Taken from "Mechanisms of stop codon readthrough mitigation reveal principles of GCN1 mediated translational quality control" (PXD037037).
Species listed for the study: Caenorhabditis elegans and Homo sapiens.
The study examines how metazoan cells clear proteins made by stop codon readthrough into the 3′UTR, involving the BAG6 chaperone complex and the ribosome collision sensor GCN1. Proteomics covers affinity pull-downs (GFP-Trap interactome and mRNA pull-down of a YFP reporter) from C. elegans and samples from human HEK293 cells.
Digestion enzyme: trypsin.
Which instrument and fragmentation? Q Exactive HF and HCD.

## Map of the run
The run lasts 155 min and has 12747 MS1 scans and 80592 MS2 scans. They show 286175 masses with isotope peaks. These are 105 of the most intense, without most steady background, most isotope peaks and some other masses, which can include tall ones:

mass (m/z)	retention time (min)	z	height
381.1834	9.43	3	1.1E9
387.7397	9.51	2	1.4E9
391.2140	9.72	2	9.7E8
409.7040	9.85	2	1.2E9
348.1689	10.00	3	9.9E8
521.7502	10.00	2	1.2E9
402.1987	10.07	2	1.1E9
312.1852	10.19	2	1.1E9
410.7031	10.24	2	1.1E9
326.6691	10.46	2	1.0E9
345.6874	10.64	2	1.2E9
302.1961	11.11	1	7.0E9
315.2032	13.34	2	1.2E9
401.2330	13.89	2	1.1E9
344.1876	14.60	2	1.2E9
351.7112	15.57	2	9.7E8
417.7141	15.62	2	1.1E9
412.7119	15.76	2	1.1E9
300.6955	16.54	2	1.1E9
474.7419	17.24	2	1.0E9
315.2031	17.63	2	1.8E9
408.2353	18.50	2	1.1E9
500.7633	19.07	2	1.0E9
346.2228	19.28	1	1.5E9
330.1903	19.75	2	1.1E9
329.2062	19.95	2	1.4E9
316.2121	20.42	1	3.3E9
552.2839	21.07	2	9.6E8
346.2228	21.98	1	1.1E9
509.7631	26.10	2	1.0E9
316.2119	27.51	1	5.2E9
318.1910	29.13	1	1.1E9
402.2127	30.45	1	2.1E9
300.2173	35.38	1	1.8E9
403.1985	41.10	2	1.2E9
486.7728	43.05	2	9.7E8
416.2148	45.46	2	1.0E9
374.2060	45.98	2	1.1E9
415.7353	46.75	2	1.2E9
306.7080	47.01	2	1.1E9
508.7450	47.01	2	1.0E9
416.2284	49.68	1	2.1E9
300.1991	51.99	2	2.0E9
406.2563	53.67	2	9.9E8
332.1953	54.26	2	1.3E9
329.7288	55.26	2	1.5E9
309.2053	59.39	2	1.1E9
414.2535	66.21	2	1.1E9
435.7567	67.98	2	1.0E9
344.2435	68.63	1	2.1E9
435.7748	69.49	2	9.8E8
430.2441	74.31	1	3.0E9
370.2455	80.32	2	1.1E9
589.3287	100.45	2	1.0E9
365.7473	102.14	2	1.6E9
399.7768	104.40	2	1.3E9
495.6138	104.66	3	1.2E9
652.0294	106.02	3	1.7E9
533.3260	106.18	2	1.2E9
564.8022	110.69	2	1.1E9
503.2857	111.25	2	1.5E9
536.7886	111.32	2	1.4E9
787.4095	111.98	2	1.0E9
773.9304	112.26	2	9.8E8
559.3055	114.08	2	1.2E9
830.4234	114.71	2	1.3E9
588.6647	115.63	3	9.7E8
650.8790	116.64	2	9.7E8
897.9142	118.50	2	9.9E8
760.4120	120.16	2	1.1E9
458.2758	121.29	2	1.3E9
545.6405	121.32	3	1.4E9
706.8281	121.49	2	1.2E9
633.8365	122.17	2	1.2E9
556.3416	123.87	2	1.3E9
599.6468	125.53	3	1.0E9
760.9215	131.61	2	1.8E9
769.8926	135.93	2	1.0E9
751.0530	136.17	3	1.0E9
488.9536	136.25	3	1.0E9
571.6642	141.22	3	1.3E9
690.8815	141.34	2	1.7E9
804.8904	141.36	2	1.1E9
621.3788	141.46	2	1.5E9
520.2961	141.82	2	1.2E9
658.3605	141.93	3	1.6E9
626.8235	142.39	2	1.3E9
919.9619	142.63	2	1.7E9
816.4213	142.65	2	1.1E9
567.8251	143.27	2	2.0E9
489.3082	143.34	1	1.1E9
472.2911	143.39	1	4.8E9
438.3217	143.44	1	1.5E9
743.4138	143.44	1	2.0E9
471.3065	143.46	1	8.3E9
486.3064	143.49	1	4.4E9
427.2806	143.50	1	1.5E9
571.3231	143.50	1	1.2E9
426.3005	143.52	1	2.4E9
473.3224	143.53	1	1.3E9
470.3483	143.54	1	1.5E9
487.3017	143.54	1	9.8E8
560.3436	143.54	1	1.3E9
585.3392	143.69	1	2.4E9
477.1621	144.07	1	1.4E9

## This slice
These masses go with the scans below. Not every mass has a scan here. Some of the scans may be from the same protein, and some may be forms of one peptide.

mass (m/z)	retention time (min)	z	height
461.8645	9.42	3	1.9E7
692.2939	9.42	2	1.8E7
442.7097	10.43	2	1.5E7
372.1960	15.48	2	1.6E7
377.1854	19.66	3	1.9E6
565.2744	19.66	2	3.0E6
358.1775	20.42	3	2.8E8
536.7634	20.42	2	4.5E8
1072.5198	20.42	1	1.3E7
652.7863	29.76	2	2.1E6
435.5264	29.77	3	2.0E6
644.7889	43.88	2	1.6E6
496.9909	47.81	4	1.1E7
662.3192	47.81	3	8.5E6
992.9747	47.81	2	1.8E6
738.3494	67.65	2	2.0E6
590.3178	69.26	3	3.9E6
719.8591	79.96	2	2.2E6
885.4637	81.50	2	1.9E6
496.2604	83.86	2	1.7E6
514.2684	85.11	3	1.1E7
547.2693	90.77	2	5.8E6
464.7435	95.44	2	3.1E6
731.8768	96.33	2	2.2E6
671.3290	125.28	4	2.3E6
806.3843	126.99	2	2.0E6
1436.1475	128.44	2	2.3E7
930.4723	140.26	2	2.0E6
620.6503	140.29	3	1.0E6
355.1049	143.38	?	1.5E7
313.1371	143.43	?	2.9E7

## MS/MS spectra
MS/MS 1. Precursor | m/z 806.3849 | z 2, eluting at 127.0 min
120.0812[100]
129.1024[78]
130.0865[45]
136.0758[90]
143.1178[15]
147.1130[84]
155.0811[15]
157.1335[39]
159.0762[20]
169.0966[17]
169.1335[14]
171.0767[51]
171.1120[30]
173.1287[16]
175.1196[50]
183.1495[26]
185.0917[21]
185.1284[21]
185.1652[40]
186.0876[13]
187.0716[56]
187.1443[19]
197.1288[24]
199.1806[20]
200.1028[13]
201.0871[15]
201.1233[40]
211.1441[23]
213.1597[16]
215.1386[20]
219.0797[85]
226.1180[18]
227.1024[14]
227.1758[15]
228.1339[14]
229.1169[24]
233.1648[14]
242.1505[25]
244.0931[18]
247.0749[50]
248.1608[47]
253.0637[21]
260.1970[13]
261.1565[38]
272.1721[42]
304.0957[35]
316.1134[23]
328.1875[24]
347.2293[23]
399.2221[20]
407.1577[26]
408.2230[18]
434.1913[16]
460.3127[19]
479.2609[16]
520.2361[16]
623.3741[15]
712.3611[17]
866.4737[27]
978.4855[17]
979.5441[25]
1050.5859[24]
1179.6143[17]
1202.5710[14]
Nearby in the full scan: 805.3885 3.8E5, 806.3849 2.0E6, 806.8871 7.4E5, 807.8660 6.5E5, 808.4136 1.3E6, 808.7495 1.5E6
Best hit: DMGEEALNEYLVTK
Chance of being right: 0.99
From: 10-formyltetrahydrofolate dehydrogenase (alh-3, G5ECV9)
Peak assignments: 129.1024: y1-18; 130.0865: y1-17; 136.0758: imm Y; 147.1130: y1; 219.0797: a2; 247.0749: b2; 248.1608: y2; 304.0957: b3; 316.1134: internal GEE; 347.2293: y3; 407.1577: internal NEY; 460.3127: y4; 623.3741: y5; 866.4737: y7; 979.5441: y8; 1050.5859: y9; 1179.6143: y10

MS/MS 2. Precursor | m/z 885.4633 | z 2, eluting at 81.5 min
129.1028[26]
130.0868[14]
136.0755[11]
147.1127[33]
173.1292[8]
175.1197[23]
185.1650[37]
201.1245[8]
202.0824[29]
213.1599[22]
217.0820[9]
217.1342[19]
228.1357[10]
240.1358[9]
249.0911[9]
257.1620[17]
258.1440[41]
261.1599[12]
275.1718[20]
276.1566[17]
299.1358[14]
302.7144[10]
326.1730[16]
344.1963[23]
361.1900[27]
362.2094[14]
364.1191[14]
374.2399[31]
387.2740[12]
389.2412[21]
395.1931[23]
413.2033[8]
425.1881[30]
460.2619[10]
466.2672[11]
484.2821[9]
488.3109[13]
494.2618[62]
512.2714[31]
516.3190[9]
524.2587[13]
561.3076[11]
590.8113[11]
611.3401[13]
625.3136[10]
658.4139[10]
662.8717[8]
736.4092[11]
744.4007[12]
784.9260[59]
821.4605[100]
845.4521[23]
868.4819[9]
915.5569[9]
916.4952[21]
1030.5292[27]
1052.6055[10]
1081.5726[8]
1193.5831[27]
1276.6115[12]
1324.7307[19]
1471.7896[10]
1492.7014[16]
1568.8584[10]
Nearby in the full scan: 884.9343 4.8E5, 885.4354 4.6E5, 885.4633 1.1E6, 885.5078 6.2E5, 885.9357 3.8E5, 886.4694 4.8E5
Best hit: SNPFGGASHAK[+58.0055]GIVLEK
Chance of being right: 0.75
From: Small ribosomal subunit protein uS12 (rps-23, Q19877), if the peptide is right
Peak assignments: 129.1028: y1-18; 130.0868: y1-17; 147.1127: y1; 202.0824: b2; 258.1440: y2-18; 276.1566: y2; 299.1358: b3; 389.2412: y3; 488.3109: y4; 658.4139: y6; 662.8717: y13(2+); 736.4092: y14(2+); 784.9260: y15(2+); 915.5569: y8; 1052.6055: y9; 1324.7307: y13; 1471.7896: y14; 1568.8584: y15

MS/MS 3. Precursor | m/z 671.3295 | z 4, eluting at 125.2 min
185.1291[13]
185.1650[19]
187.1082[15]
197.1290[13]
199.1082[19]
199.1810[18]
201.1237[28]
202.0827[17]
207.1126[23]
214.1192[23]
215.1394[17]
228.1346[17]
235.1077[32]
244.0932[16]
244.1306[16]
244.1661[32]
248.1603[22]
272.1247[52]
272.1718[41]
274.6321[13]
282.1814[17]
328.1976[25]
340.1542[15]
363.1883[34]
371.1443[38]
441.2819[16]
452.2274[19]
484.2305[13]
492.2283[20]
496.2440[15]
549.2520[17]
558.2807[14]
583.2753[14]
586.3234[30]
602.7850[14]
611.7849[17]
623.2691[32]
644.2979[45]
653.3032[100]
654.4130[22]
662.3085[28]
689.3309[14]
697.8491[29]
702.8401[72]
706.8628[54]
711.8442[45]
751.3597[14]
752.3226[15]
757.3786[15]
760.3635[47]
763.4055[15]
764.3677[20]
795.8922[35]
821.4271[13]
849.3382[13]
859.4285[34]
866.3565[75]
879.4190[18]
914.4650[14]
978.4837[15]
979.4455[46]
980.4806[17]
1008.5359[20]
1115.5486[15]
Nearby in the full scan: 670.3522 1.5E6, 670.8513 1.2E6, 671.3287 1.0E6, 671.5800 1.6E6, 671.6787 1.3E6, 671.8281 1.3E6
Best hit: NSLHMGTIHSGSTVPAILNEMETDK
Chance of being right: 0.99
From: V-type proton ATPase 116 kDa subunit a 3 (vha-6, G5EGP4)
Peak assignments: 185.1291: internal AI; 197.1290: internal VP; 201.1237: internal SL; 202.0827: b2; 215.1394: internal TI; 228.1346: internal LN; 244.0932: internal NE; 244.1306: y2-18; 282.1814: internal PAI; 363.1883: y3; 452.2274: b4; 492.2283: y4; 496.2440: b9(2+); 583.2753: b5; 602.7850: b12-18(2+); 611.7849: b12(2+); 623.2691: y5; 653.3032: b13-18(2+); 662.3085: b13(2+); 702.8401: b14-18(2+); 711.8442: b14(2+); 751.3597: b15-18(2+); 752.3226: y6; 760.3635: b15(2+); 795.8922: b16(2+); 849.3382: y7-17; 866.3565: y7; 979.4455: y8

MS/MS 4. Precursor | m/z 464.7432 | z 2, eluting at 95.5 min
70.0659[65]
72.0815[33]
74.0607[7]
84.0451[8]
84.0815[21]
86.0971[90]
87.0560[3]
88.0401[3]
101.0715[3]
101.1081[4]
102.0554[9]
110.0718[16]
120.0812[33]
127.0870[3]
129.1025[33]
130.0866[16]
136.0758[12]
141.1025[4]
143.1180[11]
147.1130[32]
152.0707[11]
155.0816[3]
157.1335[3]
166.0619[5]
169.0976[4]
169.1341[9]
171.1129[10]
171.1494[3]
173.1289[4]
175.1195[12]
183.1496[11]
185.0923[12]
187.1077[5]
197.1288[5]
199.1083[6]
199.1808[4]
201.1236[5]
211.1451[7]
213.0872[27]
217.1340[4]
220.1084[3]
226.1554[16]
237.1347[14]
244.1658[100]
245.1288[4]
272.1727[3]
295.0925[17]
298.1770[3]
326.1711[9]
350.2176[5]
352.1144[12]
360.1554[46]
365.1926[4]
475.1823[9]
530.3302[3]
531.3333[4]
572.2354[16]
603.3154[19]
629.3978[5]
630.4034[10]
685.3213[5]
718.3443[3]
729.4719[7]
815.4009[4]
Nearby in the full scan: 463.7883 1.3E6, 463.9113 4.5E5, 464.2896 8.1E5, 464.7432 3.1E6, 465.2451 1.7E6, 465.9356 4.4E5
Best hit: LPDPFDPK
Chance of being right: 0.98
From: Cytochrome c oxidase assembly protein COX11, mitochondrial (cox-11, Q95QD5)
Peak assignments: 70.0659: imm P; 84.0815: imm K-17; 86.0971: imm L/I; 88.0401: imm D; 101.1081: imm K; 120.0812: imm F; 129.1025: y1-18; 130.0866: y1-17; 147.1130: y1; 183.1496: a2; 185.0923: internal PD-28; 211.1451: b2; 213.0872: internal PD; 217.1340: internal PF-28; 226.1554: y2-18; 244.1658: y2; 245.1288: internal PF; 298.1770: a3; 326.1711: b3; 360.1554: internal DPF; 475.1823: internal DPFD; 572.2354: internal PDPFD; 603.3154: y5; 685.3213: b6; 718.3443: y6; 815.4009: y7

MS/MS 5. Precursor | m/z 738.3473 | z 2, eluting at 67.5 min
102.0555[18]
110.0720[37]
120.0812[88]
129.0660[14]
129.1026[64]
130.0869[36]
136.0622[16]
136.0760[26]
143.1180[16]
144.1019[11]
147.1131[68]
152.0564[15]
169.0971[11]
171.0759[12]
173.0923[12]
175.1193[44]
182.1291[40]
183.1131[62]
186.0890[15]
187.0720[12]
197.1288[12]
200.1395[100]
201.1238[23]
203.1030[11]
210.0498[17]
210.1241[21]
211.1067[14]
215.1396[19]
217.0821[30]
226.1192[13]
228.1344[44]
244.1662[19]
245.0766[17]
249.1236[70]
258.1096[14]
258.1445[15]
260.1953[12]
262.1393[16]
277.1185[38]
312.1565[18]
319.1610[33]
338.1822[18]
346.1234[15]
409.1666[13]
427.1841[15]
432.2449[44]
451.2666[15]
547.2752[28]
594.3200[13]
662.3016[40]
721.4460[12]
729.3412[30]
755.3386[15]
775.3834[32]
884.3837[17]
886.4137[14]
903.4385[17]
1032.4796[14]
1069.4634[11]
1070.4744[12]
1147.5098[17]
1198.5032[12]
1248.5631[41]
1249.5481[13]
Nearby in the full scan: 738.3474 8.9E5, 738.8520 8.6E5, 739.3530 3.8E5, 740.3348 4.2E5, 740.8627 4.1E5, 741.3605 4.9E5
Best hit: QVTDEQIDDLGDK
Chance of being right: 0.99
From: Density-regulated protein homolog (Y47D3A.21, Q9NAH4)
Peak assignments: 102.0555: imm E; 129.1026: y1-18; 130.0869: y1-17; 147.1131: y1; 200.1395: a2; 210.1241: b2-18; 211.1067: b2-17; 228.1344: b2; 262.1393: y2; 312.1565: b3-17; 319.1610: y3; 346.1234: internal TDE; 427.1841: b4-17; 432.2449: y4; 547.2752: y5; 662.3016: y6; 729.3412: precursor-18(2+); 775.3834: y7; 886.4137: y8-17; 903.4385: y8; 1032.4796: y9; 1147.5098: y10; 1248.5631: y11

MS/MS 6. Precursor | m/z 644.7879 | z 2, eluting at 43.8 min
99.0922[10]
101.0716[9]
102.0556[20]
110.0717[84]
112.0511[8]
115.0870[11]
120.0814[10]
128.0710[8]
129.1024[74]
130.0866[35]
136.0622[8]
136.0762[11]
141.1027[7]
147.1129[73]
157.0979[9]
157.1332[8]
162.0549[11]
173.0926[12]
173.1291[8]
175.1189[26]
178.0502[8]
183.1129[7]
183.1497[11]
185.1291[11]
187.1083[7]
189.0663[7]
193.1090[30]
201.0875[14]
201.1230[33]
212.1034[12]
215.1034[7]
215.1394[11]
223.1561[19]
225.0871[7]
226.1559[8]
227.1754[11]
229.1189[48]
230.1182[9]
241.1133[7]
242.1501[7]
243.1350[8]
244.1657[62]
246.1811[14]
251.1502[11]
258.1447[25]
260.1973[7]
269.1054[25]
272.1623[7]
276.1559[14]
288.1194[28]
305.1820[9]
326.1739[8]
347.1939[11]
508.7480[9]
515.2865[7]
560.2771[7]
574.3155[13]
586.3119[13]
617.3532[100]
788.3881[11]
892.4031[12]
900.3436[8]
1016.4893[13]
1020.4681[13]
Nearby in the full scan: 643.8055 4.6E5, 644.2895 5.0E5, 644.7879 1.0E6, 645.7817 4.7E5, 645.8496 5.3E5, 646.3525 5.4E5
Best hit: HMGEMEANLEK
Chance of being right: 0.99
From: V-type proton ATPase 116 kDa subunit a 3 (vha-6, G5EGP4)
Peak assignments: 102.0556: imm E; 110.0717: imm H; 129.1024: y1-18; 130.0866: y1-17; 147.1129: y1; 241.1133: a2; 258.1447: y2-18; 269.1054: b2; 276.1559: y2; 574.3155: y5; 900.3436: b8; 1020.4681: y9

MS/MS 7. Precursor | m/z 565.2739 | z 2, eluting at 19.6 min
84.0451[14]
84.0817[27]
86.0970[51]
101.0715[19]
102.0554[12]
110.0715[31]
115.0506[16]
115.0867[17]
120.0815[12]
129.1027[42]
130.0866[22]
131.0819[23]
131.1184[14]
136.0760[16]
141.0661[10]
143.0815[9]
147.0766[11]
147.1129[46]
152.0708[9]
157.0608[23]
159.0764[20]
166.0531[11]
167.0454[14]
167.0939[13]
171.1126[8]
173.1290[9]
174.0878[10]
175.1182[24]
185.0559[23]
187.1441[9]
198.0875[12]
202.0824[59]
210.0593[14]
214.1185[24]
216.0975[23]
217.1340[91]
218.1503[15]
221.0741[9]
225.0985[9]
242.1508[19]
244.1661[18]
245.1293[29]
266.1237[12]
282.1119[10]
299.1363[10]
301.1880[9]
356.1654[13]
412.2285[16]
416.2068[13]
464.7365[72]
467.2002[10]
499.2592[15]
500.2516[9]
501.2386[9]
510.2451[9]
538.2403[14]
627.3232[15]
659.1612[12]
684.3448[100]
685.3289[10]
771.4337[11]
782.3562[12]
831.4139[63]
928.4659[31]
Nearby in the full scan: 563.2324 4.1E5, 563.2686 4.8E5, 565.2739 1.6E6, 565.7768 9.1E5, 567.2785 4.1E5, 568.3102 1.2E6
Best hit: SNPFGGASH[+57.0215]AK
Chance of being right: 0.90
From: Small ribosomal subunit protein uS12 (rps-23, Q19877)
Peak assignments: 84.0817: imm K-17; 110.0715: imm H; 115.0506: internal GG; 120.0815: imm F; 129.1027: y1-18; 130.0866: y1-17; 131.0819: internal AS-28; 141.0661: internal AS-18; 147.1129: y1; 159.0764: internal AS; 174.0878: a2; 185.0559: b2-17; 198.0875: internal GAS-18; 202.0824: b2; 216.0975: internal GAS; 217.1340: internal PF-28; 218.1503: y2; 245.1293: internal PF; 266.1237: internal H[+57.0215]A; 282.1119: b3-17; 299.1363: b3; 412.2285: y3; 416.2068: y8(2+); 464.7365: y9(2+); 499.2592: y4; 627.3232: y6; 684.3448: y7; 831.4139: y8; 928.4659: y9

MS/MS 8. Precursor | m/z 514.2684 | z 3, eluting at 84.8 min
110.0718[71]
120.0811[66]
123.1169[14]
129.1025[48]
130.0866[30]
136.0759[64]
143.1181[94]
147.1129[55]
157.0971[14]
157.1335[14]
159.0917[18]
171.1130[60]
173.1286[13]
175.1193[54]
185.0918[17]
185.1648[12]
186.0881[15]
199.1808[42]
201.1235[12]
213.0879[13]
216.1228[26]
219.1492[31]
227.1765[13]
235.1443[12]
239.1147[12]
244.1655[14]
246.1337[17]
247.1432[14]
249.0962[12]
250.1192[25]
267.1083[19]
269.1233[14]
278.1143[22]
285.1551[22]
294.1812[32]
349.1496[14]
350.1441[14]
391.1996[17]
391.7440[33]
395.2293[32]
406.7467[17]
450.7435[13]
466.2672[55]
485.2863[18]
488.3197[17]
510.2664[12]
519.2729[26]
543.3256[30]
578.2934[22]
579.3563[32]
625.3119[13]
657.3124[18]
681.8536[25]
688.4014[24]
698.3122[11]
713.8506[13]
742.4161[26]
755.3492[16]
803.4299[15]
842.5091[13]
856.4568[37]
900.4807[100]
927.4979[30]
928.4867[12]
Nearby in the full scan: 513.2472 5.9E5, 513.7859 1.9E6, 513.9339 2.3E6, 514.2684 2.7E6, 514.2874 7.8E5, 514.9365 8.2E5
Best hit: ILM[+15.9949]EHPDAESLIR via the M+1 peak
Chance of being right: 0.98
From: Neuroblastoma-amplified sequence (smgl-1, P90841)
Peak assignments: 110.0718: imm H; 175.1193: y1; 199.1808: a2; 227.1765: b2; 350.1441: internal HPD; 450.7435: y8(2+); 488.3197: y4; 510.2664: y9-18(2+); 519.2729: y9(2+); 625.3119: y11-64(2+); 657.3124: y11(2+); 681.8536: y12-64(2+); 688.4014: y6; 713.8506: y12(2+); 803.4299: y7; 900.4807: y8

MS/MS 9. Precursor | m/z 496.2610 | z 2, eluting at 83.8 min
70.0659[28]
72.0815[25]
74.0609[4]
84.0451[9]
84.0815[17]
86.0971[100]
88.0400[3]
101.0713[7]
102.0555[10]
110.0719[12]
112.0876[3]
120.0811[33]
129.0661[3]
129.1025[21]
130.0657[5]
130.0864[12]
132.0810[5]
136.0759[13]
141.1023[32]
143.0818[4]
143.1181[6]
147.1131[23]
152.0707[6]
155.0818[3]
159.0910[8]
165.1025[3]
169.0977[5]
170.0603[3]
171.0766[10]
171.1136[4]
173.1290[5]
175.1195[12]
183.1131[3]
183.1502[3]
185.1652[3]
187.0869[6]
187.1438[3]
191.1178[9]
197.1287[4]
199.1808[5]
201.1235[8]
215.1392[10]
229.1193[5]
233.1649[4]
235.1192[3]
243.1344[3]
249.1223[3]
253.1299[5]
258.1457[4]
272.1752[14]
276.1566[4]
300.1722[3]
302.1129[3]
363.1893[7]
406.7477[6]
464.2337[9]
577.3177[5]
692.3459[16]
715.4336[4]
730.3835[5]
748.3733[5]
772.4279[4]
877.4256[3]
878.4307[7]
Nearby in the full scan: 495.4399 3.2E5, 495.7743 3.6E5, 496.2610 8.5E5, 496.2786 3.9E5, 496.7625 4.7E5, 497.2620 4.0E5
Best hit: LWDITSEK
Chance of being right: 0.99
From: Large ribosomal subunit protein mL44 (mrpl-44, P34384)
Peak assignments: 74.0609: imm T; 84.0451: imm E-18; 84.0815: imm K-17; 86.0971: imm L/I; 88.0400: imm D; 102.0555: imm E; 129.1025: y1-18; 130.0864: y1-17; 147.1131: y1; 159.0910: imm W; 258.1457: y2-18; 272.1752: a2; 276.1566: y2; 300.1722: b2; 363.1893: y3; 464.2337: y4; 577.3177: y5; 692.3459: y6; 878.4307: y7

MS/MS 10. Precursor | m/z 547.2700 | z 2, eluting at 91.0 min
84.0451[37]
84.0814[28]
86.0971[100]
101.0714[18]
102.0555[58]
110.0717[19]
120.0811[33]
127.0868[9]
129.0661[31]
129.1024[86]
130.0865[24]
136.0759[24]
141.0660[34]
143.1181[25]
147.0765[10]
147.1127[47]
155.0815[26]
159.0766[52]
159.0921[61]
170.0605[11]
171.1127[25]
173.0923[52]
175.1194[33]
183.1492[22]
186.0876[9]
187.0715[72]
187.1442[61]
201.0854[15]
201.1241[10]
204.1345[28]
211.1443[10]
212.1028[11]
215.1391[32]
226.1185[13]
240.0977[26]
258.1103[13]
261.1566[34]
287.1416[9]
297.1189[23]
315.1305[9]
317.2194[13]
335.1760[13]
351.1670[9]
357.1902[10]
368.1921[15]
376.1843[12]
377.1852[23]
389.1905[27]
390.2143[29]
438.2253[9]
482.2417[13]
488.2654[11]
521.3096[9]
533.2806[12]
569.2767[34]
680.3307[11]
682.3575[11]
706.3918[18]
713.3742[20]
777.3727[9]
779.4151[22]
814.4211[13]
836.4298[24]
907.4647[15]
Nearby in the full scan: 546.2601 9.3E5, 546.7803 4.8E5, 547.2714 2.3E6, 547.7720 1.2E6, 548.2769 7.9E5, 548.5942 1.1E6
Best hit: GEAGPISFGMK
Chance of being right: 0.99
From: V-type proton ATPase 116 kDa subunit a 3 (vha-6, G5EGP4)
Peak assignments: 84.0451: imm E-18; 84.0814: imm K-17; 86.0971: imm L/I; 102.0555: imm E; 120.0811: imm F; 129.1024: y1-18; 130.0865: y1-17; 147.1127: y1; 159.0766: a2; 187.0715: b2; 226.1185: internal AGP; 240.0977: b3-18; 258.1103: b3; 297.1189: b4-18; 315.1305: b4; 335.1760: y3; 390.2143: y7(2+); 482.2417: y4; 569.2767: y5; 682.3575: y6; 779.4151: y7; 836.4298: y8; 907.4647: y9

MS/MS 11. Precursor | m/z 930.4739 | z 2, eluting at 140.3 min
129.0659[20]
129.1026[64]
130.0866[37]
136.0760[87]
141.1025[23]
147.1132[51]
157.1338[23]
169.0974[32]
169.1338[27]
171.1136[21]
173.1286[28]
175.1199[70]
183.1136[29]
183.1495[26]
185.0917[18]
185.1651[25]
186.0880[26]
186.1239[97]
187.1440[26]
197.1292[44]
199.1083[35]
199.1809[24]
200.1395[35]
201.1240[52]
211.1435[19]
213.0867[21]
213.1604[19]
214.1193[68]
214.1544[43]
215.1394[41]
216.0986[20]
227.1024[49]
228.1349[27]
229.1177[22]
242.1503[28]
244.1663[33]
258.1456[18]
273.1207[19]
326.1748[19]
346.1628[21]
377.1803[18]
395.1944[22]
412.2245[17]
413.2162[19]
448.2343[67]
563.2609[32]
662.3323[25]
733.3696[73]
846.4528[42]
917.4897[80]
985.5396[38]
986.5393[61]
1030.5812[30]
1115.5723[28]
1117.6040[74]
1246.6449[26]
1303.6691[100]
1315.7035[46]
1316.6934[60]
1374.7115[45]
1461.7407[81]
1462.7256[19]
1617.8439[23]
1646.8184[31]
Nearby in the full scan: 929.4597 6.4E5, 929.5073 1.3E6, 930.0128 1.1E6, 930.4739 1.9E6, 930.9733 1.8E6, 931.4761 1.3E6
Best hit: NVGQSAGESLAIAVDMAAR
Chance of being right: 0.99
From: Large ribosomal subunit protein mL44 (mrpl-44, P34384)
Peak assignments: 175.1199: y1; 186.1239: a2; 214.1193: b2; 216.0986: internal SAG; 273.1207: internal GQS; 448.2343: y4; 563.2609: y5; 662.3323: y6; 733.3696: y7; 846.4528: y8; 917.4897: y9; 1030.5812: y10; 1117.6040: y11; 1246.6449: y12; 1303.6691: y13; 1374.7115: y14; 1461.7407: y15; 1646.8184: y17

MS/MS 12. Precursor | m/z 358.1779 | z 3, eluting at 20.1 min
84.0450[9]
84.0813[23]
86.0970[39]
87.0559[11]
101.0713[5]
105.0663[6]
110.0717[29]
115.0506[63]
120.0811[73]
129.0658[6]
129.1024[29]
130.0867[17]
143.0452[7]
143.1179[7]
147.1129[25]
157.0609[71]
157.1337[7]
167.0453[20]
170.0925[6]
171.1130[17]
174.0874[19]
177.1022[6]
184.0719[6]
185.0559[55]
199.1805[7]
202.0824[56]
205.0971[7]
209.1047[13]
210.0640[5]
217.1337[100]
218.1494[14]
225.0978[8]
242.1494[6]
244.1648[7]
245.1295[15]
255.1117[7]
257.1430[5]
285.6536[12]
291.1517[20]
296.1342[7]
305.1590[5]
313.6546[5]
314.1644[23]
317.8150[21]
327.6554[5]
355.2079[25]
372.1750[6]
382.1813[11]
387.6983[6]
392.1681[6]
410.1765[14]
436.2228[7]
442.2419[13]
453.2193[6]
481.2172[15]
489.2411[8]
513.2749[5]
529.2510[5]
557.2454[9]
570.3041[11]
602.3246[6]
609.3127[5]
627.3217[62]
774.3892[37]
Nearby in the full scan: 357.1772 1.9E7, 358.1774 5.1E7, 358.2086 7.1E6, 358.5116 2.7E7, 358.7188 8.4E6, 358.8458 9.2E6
Against scan 7, this peptide measures about 57.02 Da lighter. The peaks in common include that scan's b2, y1 and y2. Moved by the same mass: that scan's y3 to 355.2079, y4 to 442.2419, y6 to 570.3041, y7 to 627.3217, y8 to 774.3892.
Best hit: SNPFGGASHAK
Chance of being right: 0.99
From: Small ribosomal subunit protein uS12 (rps-23, Q19877)
Peak assignments: 84.0813: imm K-17; 87.0559: imm N; 101.0713: internal GA-28; 110.0717: imm H; 115.0506: internal GG; 120.0811: imm F; 129.0658: internal GA; 129.1024: y1-18; 130.0867: y1-17; 147.1129: y1; 174.0874: a2; 177.1022: internal FG-28; 184.0719: b2-18; 185.0559: b2-17; 202.0824: b2; 205.0971: internal FG; 209.1047: internal HA; 217.1337: internal PF-28; 218.1494: y2; 225.0978: internal SH; 245.1295: internal PF; 257.1430: y5(2+); 285.6536: y6(2+); 291.1517: y9(3+); 296.1342: internal ASH; 305.1590: y7-18(2+); 314.1644: y7(2+); 355.2079: y3; 387.6983: y8(2+); 436.2228: y9(2+); 442.2419: y4; 513.2749: y5; 570.3041: y6; 609.3127: y7-18; 627.3217: y7; 774.3892: y8

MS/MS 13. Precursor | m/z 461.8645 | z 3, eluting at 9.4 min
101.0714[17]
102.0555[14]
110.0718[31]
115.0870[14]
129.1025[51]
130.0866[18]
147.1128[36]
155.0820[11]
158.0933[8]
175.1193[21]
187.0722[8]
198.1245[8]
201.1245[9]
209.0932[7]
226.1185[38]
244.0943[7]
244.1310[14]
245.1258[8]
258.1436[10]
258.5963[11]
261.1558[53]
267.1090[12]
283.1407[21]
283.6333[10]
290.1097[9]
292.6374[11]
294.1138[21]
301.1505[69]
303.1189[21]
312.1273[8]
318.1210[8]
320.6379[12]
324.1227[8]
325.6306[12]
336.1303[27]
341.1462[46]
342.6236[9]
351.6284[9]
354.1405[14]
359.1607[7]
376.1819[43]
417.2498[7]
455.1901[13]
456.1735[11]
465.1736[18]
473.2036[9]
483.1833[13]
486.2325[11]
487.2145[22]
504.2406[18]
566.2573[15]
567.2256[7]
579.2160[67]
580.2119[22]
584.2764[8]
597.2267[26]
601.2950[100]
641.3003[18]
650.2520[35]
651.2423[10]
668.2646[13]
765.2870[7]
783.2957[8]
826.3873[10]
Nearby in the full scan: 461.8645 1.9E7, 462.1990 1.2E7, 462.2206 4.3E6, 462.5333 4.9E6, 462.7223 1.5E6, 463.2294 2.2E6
Best hit: ESHENADPQDNK
Chance of being right: 0.99
From: Importin subunit alpha-2 (ima-2, P91276)
Peak assignments: 101.0714: imm Q; 102.0555: a1; 110.0718: imm H; 129.1025: y1-18; 130.0866: y1-17; 147.1128: y1; 187.0722: internal AD; 198.1245: internal PQ-28; 226.1185: internal PQ; 244.0943: internal EN; 244.1310: y2-17; 261.1558: y2; 267.1090: internal HE; 290.1097: b5-18(2+); 292.6374: y5-17(2+); 301.1505: y5(2+); 325.6306: b6-18(2+); 336.1303: b3-18; 341.1462: internal DPQ; 354.1405: b3; 376.1819: y3; 455.1901: a4; 456.1735: internal DPQD; 465.1736: b4-18; 483.1833: b4; 486.2325: y4-18; 487.2145: y4-17; 504.2406: y4; 579.2160: b5-18; 597.2267: b5; 601.2950: y5; 650.2520: b6-18; 651.2423: b6-17; 668.2646: b6; 765.2870: b7-18; 783.2957: b7

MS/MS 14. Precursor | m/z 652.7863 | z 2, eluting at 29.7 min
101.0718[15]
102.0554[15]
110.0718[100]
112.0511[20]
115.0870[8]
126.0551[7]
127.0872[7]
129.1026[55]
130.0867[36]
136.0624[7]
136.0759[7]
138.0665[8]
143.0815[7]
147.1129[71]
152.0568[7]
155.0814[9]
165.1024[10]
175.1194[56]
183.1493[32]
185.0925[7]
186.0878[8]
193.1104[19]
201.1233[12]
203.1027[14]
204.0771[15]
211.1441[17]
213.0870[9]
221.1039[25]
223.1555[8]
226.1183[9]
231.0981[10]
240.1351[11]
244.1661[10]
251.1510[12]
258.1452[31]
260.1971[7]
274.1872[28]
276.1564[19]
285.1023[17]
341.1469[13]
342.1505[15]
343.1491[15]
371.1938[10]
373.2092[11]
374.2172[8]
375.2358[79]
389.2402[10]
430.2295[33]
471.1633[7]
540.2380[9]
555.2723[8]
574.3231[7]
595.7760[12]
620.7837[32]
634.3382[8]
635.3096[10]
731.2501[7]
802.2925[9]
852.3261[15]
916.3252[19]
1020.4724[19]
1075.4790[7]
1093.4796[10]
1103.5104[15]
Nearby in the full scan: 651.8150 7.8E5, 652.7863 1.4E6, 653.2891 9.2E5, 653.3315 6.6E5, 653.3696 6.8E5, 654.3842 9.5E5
Relative to scan 6, this peptide measures about 16.00 Da heavier. The peaks in common include scan 6's y1, y2, y5 and y9. Shifted by that mass: scan 6's b2 to 285.1023, b8 to 916.3252.
Best hit: HM[+15.9949]GEMEANLEK
Chance of being right: 0.99
From: V-type proton ATPase 116 kDa subunit a 3 (vha-6, G5EGP4)
Peak assignments: 102.0554: imm E; 110.0718: imm H; 129.1026: y1-18; 130.0867: y1-17; 147.1129: y1; 221.1039: b2-64; 258.1452: y2-18; 276.1564: y2; 285.1023: b2; 389.2402: y3; 471.1633: b4; 574.3231: y5; 620.7837: precursor-64(2+); 731.2501: b6; 802.2925: b7; 916.3252: b8; 1020.4724: y9; 1103.5104: y10-64

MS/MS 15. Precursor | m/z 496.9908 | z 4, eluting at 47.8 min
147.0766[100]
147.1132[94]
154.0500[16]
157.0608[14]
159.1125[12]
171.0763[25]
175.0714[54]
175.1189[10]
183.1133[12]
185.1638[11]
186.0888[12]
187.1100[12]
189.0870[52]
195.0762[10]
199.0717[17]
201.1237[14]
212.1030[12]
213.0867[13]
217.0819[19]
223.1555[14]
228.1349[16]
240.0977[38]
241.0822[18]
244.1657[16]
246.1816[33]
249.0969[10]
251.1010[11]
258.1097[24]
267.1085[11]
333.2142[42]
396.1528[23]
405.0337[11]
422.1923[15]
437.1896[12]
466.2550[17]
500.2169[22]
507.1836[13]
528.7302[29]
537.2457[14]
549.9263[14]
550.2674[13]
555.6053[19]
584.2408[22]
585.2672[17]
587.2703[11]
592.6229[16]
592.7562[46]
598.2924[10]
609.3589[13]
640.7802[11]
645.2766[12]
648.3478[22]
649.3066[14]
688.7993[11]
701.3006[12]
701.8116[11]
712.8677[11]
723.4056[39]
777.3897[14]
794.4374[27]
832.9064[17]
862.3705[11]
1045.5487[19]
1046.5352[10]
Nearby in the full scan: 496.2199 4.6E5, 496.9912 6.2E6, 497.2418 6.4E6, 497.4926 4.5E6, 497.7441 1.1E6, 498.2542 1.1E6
Best hit: SSEQEEHINHANLYSVK
Chance of being right: 0.99
From: Apyrase apy-1 (apy-1, Q19202)
Peak assignments: 147.0766: a2; 147.1132: y1; 157.0608: b2-18; 175.0714: b2; 246.1816: y2; 333.2142: y3; 396.1528: internal EEH; 437.1896: internal NHAN; 466.2550: y8(2+); 609.3589: y5; 648.3478: y11(2+); 688.7993: b12(2+); 712.8677: y12(2+); 723.4056: y6; 777.3897: y13(2+); 794.4374: y7; 832.9064: y14-17(2+); 1045.5487: y9

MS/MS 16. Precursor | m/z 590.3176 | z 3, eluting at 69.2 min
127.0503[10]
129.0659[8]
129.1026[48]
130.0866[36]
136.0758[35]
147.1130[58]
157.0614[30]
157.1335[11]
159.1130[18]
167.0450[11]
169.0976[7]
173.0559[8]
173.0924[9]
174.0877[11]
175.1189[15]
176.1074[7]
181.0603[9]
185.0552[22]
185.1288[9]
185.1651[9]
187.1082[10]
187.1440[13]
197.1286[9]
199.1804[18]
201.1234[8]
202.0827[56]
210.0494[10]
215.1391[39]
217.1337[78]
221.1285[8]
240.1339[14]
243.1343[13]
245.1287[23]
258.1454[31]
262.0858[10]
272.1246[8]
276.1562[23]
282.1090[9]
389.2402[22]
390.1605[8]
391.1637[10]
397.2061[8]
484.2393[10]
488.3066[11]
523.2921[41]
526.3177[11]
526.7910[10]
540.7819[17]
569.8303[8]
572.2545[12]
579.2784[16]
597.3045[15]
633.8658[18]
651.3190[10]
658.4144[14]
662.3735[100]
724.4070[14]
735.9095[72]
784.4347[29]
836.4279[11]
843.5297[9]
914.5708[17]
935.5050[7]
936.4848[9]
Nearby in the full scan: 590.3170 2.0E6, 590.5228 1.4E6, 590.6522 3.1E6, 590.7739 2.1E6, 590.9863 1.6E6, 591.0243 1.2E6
Relative to scan 7, this peptide measures about 639.40 Da heavier. The peaks in common include that scan's b2 and y1. Shifted by that mass, divided by the ion's charge: scan 7's y8(2+) to 735.9095 (y14(2+) here), y9(2+) to 784.4347 (y15(2+) here).
Best hit: SNPFGGASHAK[+57.0215]GIVLEK
Chance of being right: 0.75
From: Small ribosomal subunit protein uS12 (rps-23, Q19877), if the peptide is right
Peak assignments: 129.0659: internal GA; 129.1026: y1-18; 130.0866: y1-17; 147.1130: y1; 174.0877: a2; 185.0552: b2-17; 202.0827: b2; 215.1391: internal LE-28; 217.1337: internal PF-28; 243.1343: internal LE; 245.1287: internal PF; 258.1454: y2-18; 276.1562: y2; 282.1090: b3-17; 389.2402: y3; 488.3066: y4; 523.2921: y15(3+); 526.3177: y9(2+); 569.8303: y10(2+); 633.8658: y12(2+); 658.4144: y6; 662.3735: y13(2+); 735.9095: y14(2+); 784.4347: y15(2+); 843.5297: y7; 914.5708: y8

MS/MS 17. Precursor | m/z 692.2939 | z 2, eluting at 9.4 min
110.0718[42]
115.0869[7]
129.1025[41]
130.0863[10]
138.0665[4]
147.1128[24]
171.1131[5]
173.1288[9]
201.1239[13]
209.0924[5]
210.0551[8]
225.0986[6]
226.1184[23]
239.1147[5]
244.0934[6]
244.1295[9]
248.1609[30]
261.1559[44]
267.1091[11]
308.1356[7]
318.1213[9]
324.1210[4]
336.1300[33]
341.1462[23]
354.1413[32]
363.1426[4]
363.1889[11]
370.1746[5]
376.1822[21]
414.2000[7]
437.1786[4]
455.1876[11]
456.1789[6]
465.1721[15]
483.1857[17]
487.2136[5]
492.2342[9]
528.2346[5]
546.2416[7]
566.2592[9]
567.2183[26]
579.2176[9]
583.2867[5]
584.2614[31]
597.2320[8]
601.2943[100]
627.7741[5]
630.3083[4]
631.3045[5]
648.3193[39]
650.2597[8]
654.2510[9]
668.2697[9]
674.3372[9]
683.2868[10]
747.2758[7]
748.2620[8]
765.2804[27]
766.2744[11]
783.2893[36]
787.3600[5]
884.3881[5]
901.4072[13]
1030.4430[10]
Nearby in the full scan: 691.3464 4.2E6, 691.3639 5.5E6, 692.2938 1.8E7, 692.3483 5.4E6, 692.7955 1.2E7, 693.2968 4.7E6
The same neutral mass as scan 13, in a different charge state and at about the same time. The peaks in common include scan 13's b4, b5, b6, b7, y1, y2, y3 and y5.
Best hit: ESHENADPQDNK
Chance of being right: 0.99
From: Importin subunit alpha-2 (ima-2, P91276)
Peak assignments: 110.0718: imm H; 129.1025: y1-18; 130.0863: y1-17; 147.1128: y1; 225.0986: internal SH; 226.1184: internal PQ; 239.1147: internal HE-28; 244.0934: internal EN; 244.1295: y2-17; 261.1559: y2; 267.1091: internal HE; 336.1300: b3-18; 341.1462: internal DPQ; 354.1413: b3; 376.1822: y3; 455.1876: a4; 465.1721: b4-18; 483.1857: b4; 487.2136: y4-17; 579.2176: b5-18; 583.2867: y5-18; 584.2614: y10(2+); 597.2320: b5; 601.2943: y5; 627.7741: y11(2+); 650.2597: b6-18; 668.2697: b6; 683.2868: precursor-18(2+); 765.2804: b7-18; 766.2744: b7-17; 783.2893: b7; 787.3600: y7; 884.3881: y8-17; 901.4072: y8; 1030.4430: y9

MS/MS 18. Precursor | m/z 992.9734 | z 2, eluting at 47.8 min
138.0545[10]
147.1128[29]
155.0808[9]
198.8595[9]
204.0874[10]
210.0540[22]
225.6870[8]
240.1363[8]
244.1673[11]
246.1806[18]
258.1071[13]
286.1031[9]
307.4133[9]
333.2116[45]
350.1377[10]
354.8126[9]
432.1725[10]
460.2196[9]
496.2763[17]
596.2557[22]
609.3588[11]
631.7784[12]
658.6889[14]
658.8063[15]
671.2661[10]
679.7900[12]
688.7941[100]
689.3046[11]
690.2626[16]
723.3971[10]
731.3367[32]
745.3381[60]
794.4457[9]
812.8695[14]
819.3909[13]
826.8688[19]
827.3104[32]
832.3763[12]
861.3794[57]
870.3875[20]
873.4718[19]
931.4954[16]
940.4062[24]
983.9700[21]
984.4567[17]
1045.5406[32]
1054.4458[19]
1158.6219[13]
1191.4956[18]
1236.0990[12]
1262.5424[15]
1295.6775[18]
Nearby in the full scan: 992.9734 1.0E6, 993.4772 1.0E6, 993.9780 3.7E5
Same neutral mass as scan 15, at another charge and at about the same time. Recurring here: scan 15's b12(2+), y1, y2, y3, y5, y6, y7 and y9.
Best hit: SSEQEEHINHANLYSVK
Chance of being right: 0.99
From: Apyrase apy-1 (apy-1, Q19202)
Peak assignments: 147.1128: y1; 246.1806: y2; 258.1071: internal EQ; 286.1031: b3-18; 333.2116: y3; 432.1725: b4; 496.2763: y4; 596.2557: b10(2+); 609.3588: y5; 631.7784: b11(2+); 679.7900: b12-18(2+); 688.7941: b12(2+); 690.2626: b6; 723.3971: y6; 745.3381: b13(2+); 794.4457: y7; 826.8688: b14(2+); 827.3104: b7; 861.3794: b15-18(2+); 870.3875: b15(2+); 931.4954: y8; 940.4062: b8; 983.9700: precursor-18(2+); 984.4567: precursor-17(2+); 1045.5406: y9; 1054.4458: b9; 1158.6219: y10; 1191.4956: b10; 1262.5424: b11; 1295.6775: y11

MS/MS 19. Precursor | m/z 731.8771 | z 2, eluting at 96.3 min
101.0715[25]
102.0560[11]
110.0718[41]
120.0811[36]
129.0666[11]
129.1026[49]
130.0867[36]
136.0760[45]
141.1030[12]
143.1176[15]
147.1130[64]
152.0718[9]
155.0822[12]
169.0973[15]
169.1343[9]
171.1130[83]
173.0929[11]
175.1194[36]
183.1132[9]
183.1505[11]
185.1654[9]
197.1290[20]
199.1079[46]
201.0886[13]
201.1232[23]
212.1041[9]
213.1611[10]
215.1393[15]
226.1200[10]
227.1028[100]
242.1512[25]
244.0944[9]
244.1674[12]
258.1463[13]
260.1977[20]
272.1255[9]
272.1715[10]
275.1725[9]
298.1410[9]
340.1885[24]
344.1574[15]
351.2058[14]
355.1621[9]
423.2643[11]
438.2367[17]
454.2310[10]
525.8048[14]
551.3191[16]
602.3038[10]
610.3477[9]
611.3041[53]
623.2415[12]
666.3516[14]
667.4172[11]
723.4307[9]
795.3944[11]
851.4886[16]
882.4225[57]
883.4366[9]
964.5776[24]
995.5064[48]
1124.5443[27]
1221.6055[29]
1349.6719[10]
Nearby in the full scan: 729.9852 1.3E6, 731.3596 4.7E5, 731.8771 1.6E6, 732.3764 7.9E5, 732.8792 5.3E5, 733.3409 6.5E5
Best hit: IGAPEISEDQYIK
Chance of being right: 0.99
From: Large ribosomal subunit protein mL44 (mrpl-44, P34384)
Peak assignments: 101.0715: imm Q; 102.0560: imm E; 129.0666: internal GA; 129.1026: y1-18; 130.0867: y1-17; 136.0760: imm Y; 141.1030: internal AP-28; 143.1176: a2; 147.1130: y1; 169.0973: internal AP; 171.1130: b2; 183.1132: internal IS-18; 199.1079: internal PE-28; 201.1232: internal IS; 226.1200: internal GAP; 227.1028: internal PE; 242.1512: b3; 244.0944: internal DQ; 260.1977: y2; 298.1410: internal APE; 340.1885: internal PEI; 355.1621: internal GAPE; 423.2643: y3; 551.3191: y4; 602.3038: y10-18(2+); 611.3041: y10(2+); 666.3516: y5; 795.3944: y6; 882.4225: y7; 995.5064: y8; 1124.5443: y9; 1221.6055: y10; 1349.6719: y12

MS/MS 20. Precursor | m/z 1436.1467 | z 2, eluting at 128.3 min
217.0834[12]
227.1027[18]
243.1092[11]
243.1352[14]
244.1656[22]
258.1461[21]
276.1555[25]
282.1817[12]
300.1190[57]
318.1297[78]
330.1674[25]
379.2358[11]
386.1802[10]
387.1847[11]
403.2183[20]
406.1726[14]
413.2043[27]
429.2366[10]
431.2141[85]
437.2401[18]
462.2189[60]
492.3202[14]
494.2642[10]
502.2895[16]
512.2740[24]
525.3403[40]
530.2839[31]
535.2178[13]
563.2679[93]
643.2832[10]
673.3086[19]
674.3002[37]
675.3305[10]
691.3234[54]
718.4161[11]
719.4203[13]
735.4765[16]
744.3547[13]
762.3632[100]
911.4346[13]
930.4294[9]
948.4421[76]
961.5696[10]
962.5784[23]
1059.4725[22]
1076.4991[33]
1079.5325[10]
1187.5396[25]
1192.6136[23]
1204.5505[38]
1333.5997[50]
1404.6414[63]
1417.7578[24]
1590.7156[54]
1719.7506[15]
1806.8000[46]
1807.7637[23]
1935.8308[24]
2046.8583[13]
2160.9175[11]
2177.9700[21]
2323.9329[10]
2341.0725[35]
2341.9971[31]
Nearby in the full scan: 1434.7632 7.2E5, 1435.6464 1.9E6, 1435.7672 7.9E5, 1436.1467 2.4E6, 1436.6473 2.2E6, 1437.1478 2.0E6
Best hit: no reliable match
Several fragments fit a peptide of similar m/z: TSELVYNQESEWAEQQWAQTGEEK (2+, m/z 1435.65): 276.1555: y2; 318.1297: b3; 431.2141: b4; 462.2189: y4; 530.2839: b5; 563.2679: y5; 691.3234: y6; 762.3632: y7; 948.4421: y8; 1076.4991: y9; 1333.5997: y11; 1404.6414: y12; 1590.7156: y13; 1719.7506: y14; 1806.8000: y15; 1935.8308: y16

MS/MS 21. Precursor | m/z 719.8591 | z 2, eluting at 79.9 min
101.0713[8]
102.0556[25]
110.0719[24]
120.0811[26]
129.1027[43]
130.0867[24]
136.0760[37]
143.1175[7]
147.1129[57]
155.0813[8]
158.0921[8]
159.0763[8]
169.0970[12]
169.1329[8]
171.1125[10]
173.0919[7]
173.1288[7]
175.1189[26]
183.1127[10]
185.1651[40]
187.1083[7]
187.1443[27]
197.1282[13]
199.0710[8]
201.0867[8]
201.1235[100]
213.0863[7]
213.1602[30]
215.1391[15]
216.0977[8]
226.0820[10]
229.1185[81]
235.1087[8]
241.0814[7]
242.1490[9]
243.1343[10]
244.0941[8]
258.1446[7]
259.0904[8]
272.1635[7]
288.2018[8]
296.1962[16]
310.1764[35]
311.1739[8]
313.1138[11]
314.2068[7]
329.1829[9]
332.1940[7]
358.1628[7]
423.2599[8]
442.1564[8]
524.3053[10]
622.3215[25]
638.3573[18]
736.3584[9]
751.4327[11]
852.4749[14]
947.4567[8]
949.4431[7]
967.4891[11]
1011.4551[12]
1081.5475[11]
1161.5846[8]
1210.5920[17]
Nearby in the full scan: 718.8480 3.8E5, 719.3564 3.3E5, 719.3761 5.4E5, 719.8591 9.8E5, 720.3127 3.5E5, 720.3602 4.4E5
Best hit: VEENDTLNTLYK
Chance of being right: 0.99
From: 10-formyltetrahydrofolate dehydrogenase (alh-3, G5ECV9)
Peak assignments: 102.0556: imm E; 129.1027: y1-18; 130.0867: y1-17; 136.0760: imm Y; 147.1129: y1; 187.1443: internal TL-28; 197.1282: internal TL-18; 201.1235: a2; 215.1391: internal TL; 216.0977: internal NT; 226.0820: internal EN-18; 229.1185: b2; 241.0814: internal EE-18; 244.0941: internal EN; 259.0904: internal EE; 310.1764: y2; 311.1739: internal TLN-18; 329.1829: internal TLN; 358.1628: b3; 423.2599: y3; 524.3053: y4; 638.3573: y5; 751.4327: y6; 852.4749: y7; 1081.5475: y9; 1210.5920: y10

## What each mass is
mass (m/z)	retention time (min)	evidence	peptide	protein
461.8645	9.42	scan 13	ESHENADPQDNK	ima-2
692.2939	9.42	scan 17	ESHENADPQDNK	ima-2
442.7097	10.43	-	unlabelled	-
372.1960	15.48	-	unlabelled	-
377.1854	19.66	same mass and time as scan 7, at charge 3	SNPFGGASH[+57.0215]AK	rps-23
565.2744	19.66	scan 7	SNPFGGASH[+57.0215]AK	rps-23
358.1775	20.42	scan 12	SNPFGGASHAK	rps-23
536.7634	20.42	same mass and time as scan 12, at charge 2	SNPFGGASHAK	rps-23
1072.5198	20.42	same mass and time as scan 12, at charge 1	SNPFGGASHAK	rps-23
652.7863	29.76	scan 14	HM[+15.9949]GEMEANLEK	vha-6
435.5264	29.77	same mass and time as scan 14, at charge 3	HM[+15.9949]GEMEANLEK	vha-6
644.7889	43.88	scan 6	HMGEMEANLEK	vha-6
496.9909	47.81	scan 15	SSEQEEHINHANLYSVK	apy-1
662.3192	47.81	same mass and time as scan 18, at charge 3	SSEQEEHINHANLYSVK	apy-1
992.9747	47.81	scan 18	SSEQEEHINHANLYSVK	apy-1
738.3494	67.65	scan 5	QVTDEQIDDLGDK	Y47D3A.21
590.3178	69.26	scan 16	SNPFGGASHAK[+57.0215]GIVLEK (uncertain)	rps-23, if the peptide is right
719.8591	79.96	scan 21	VEENDTLNTLYK	alh-3
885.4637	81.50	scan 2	SNPFGGASHAK[+58.0055]GIVLEK (uncertain)	rps-23, if the peptide is right
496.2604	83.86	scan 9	LWDITSEK	mrpl-44
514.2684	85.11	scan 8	ILM[+15.9949]EHPDAESLIR via the M+1 peak	smgl-1
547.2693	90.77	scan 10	GEAGPISFGMK	vha-6
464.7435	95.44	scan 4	LPDPFDPK	cox-11
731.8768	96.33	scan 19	IGAPEISEDQYIK	mrpl-44
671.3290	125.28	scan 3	NSLHMGTIHSGSTVPAILNEMETDK	vha-6
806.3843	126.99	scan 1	DMGEEALNEYLVTK	alh-3
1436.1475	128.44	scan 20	unlabelled	-
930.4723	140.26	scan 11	NVGQSAGESLAIAVDMAAR	mrpl-44
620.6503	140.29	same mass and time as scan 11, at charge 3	NVGQSAGESLAIAVDMAAR	mrpl-44
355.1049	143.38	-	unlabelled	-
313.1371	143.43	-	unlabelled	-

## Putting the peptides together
- Scans 1 and 21: 2 peptides of 10-formyltetrahydrofolate dehydrogenase (alh-3, G5ECV9). These scans cover residues 160-171 and 889-902 of its 908 residues.
- Scans 3, 6, 10 and 14: 3 peptides of V-type proton ATPase 116 kDa subunit a 3 (vha-6, G5EGP4). These scans cover residues 93-103, 157-167 and 346-370 of its 865 residues.
- Scans 9, 11 and 19: 3 peptides of Large ribosomal subunit protein mL44 (mrpl-44, P34384). These scans cover residues 68-80, 266-284 and 290-297 of its 394 residues.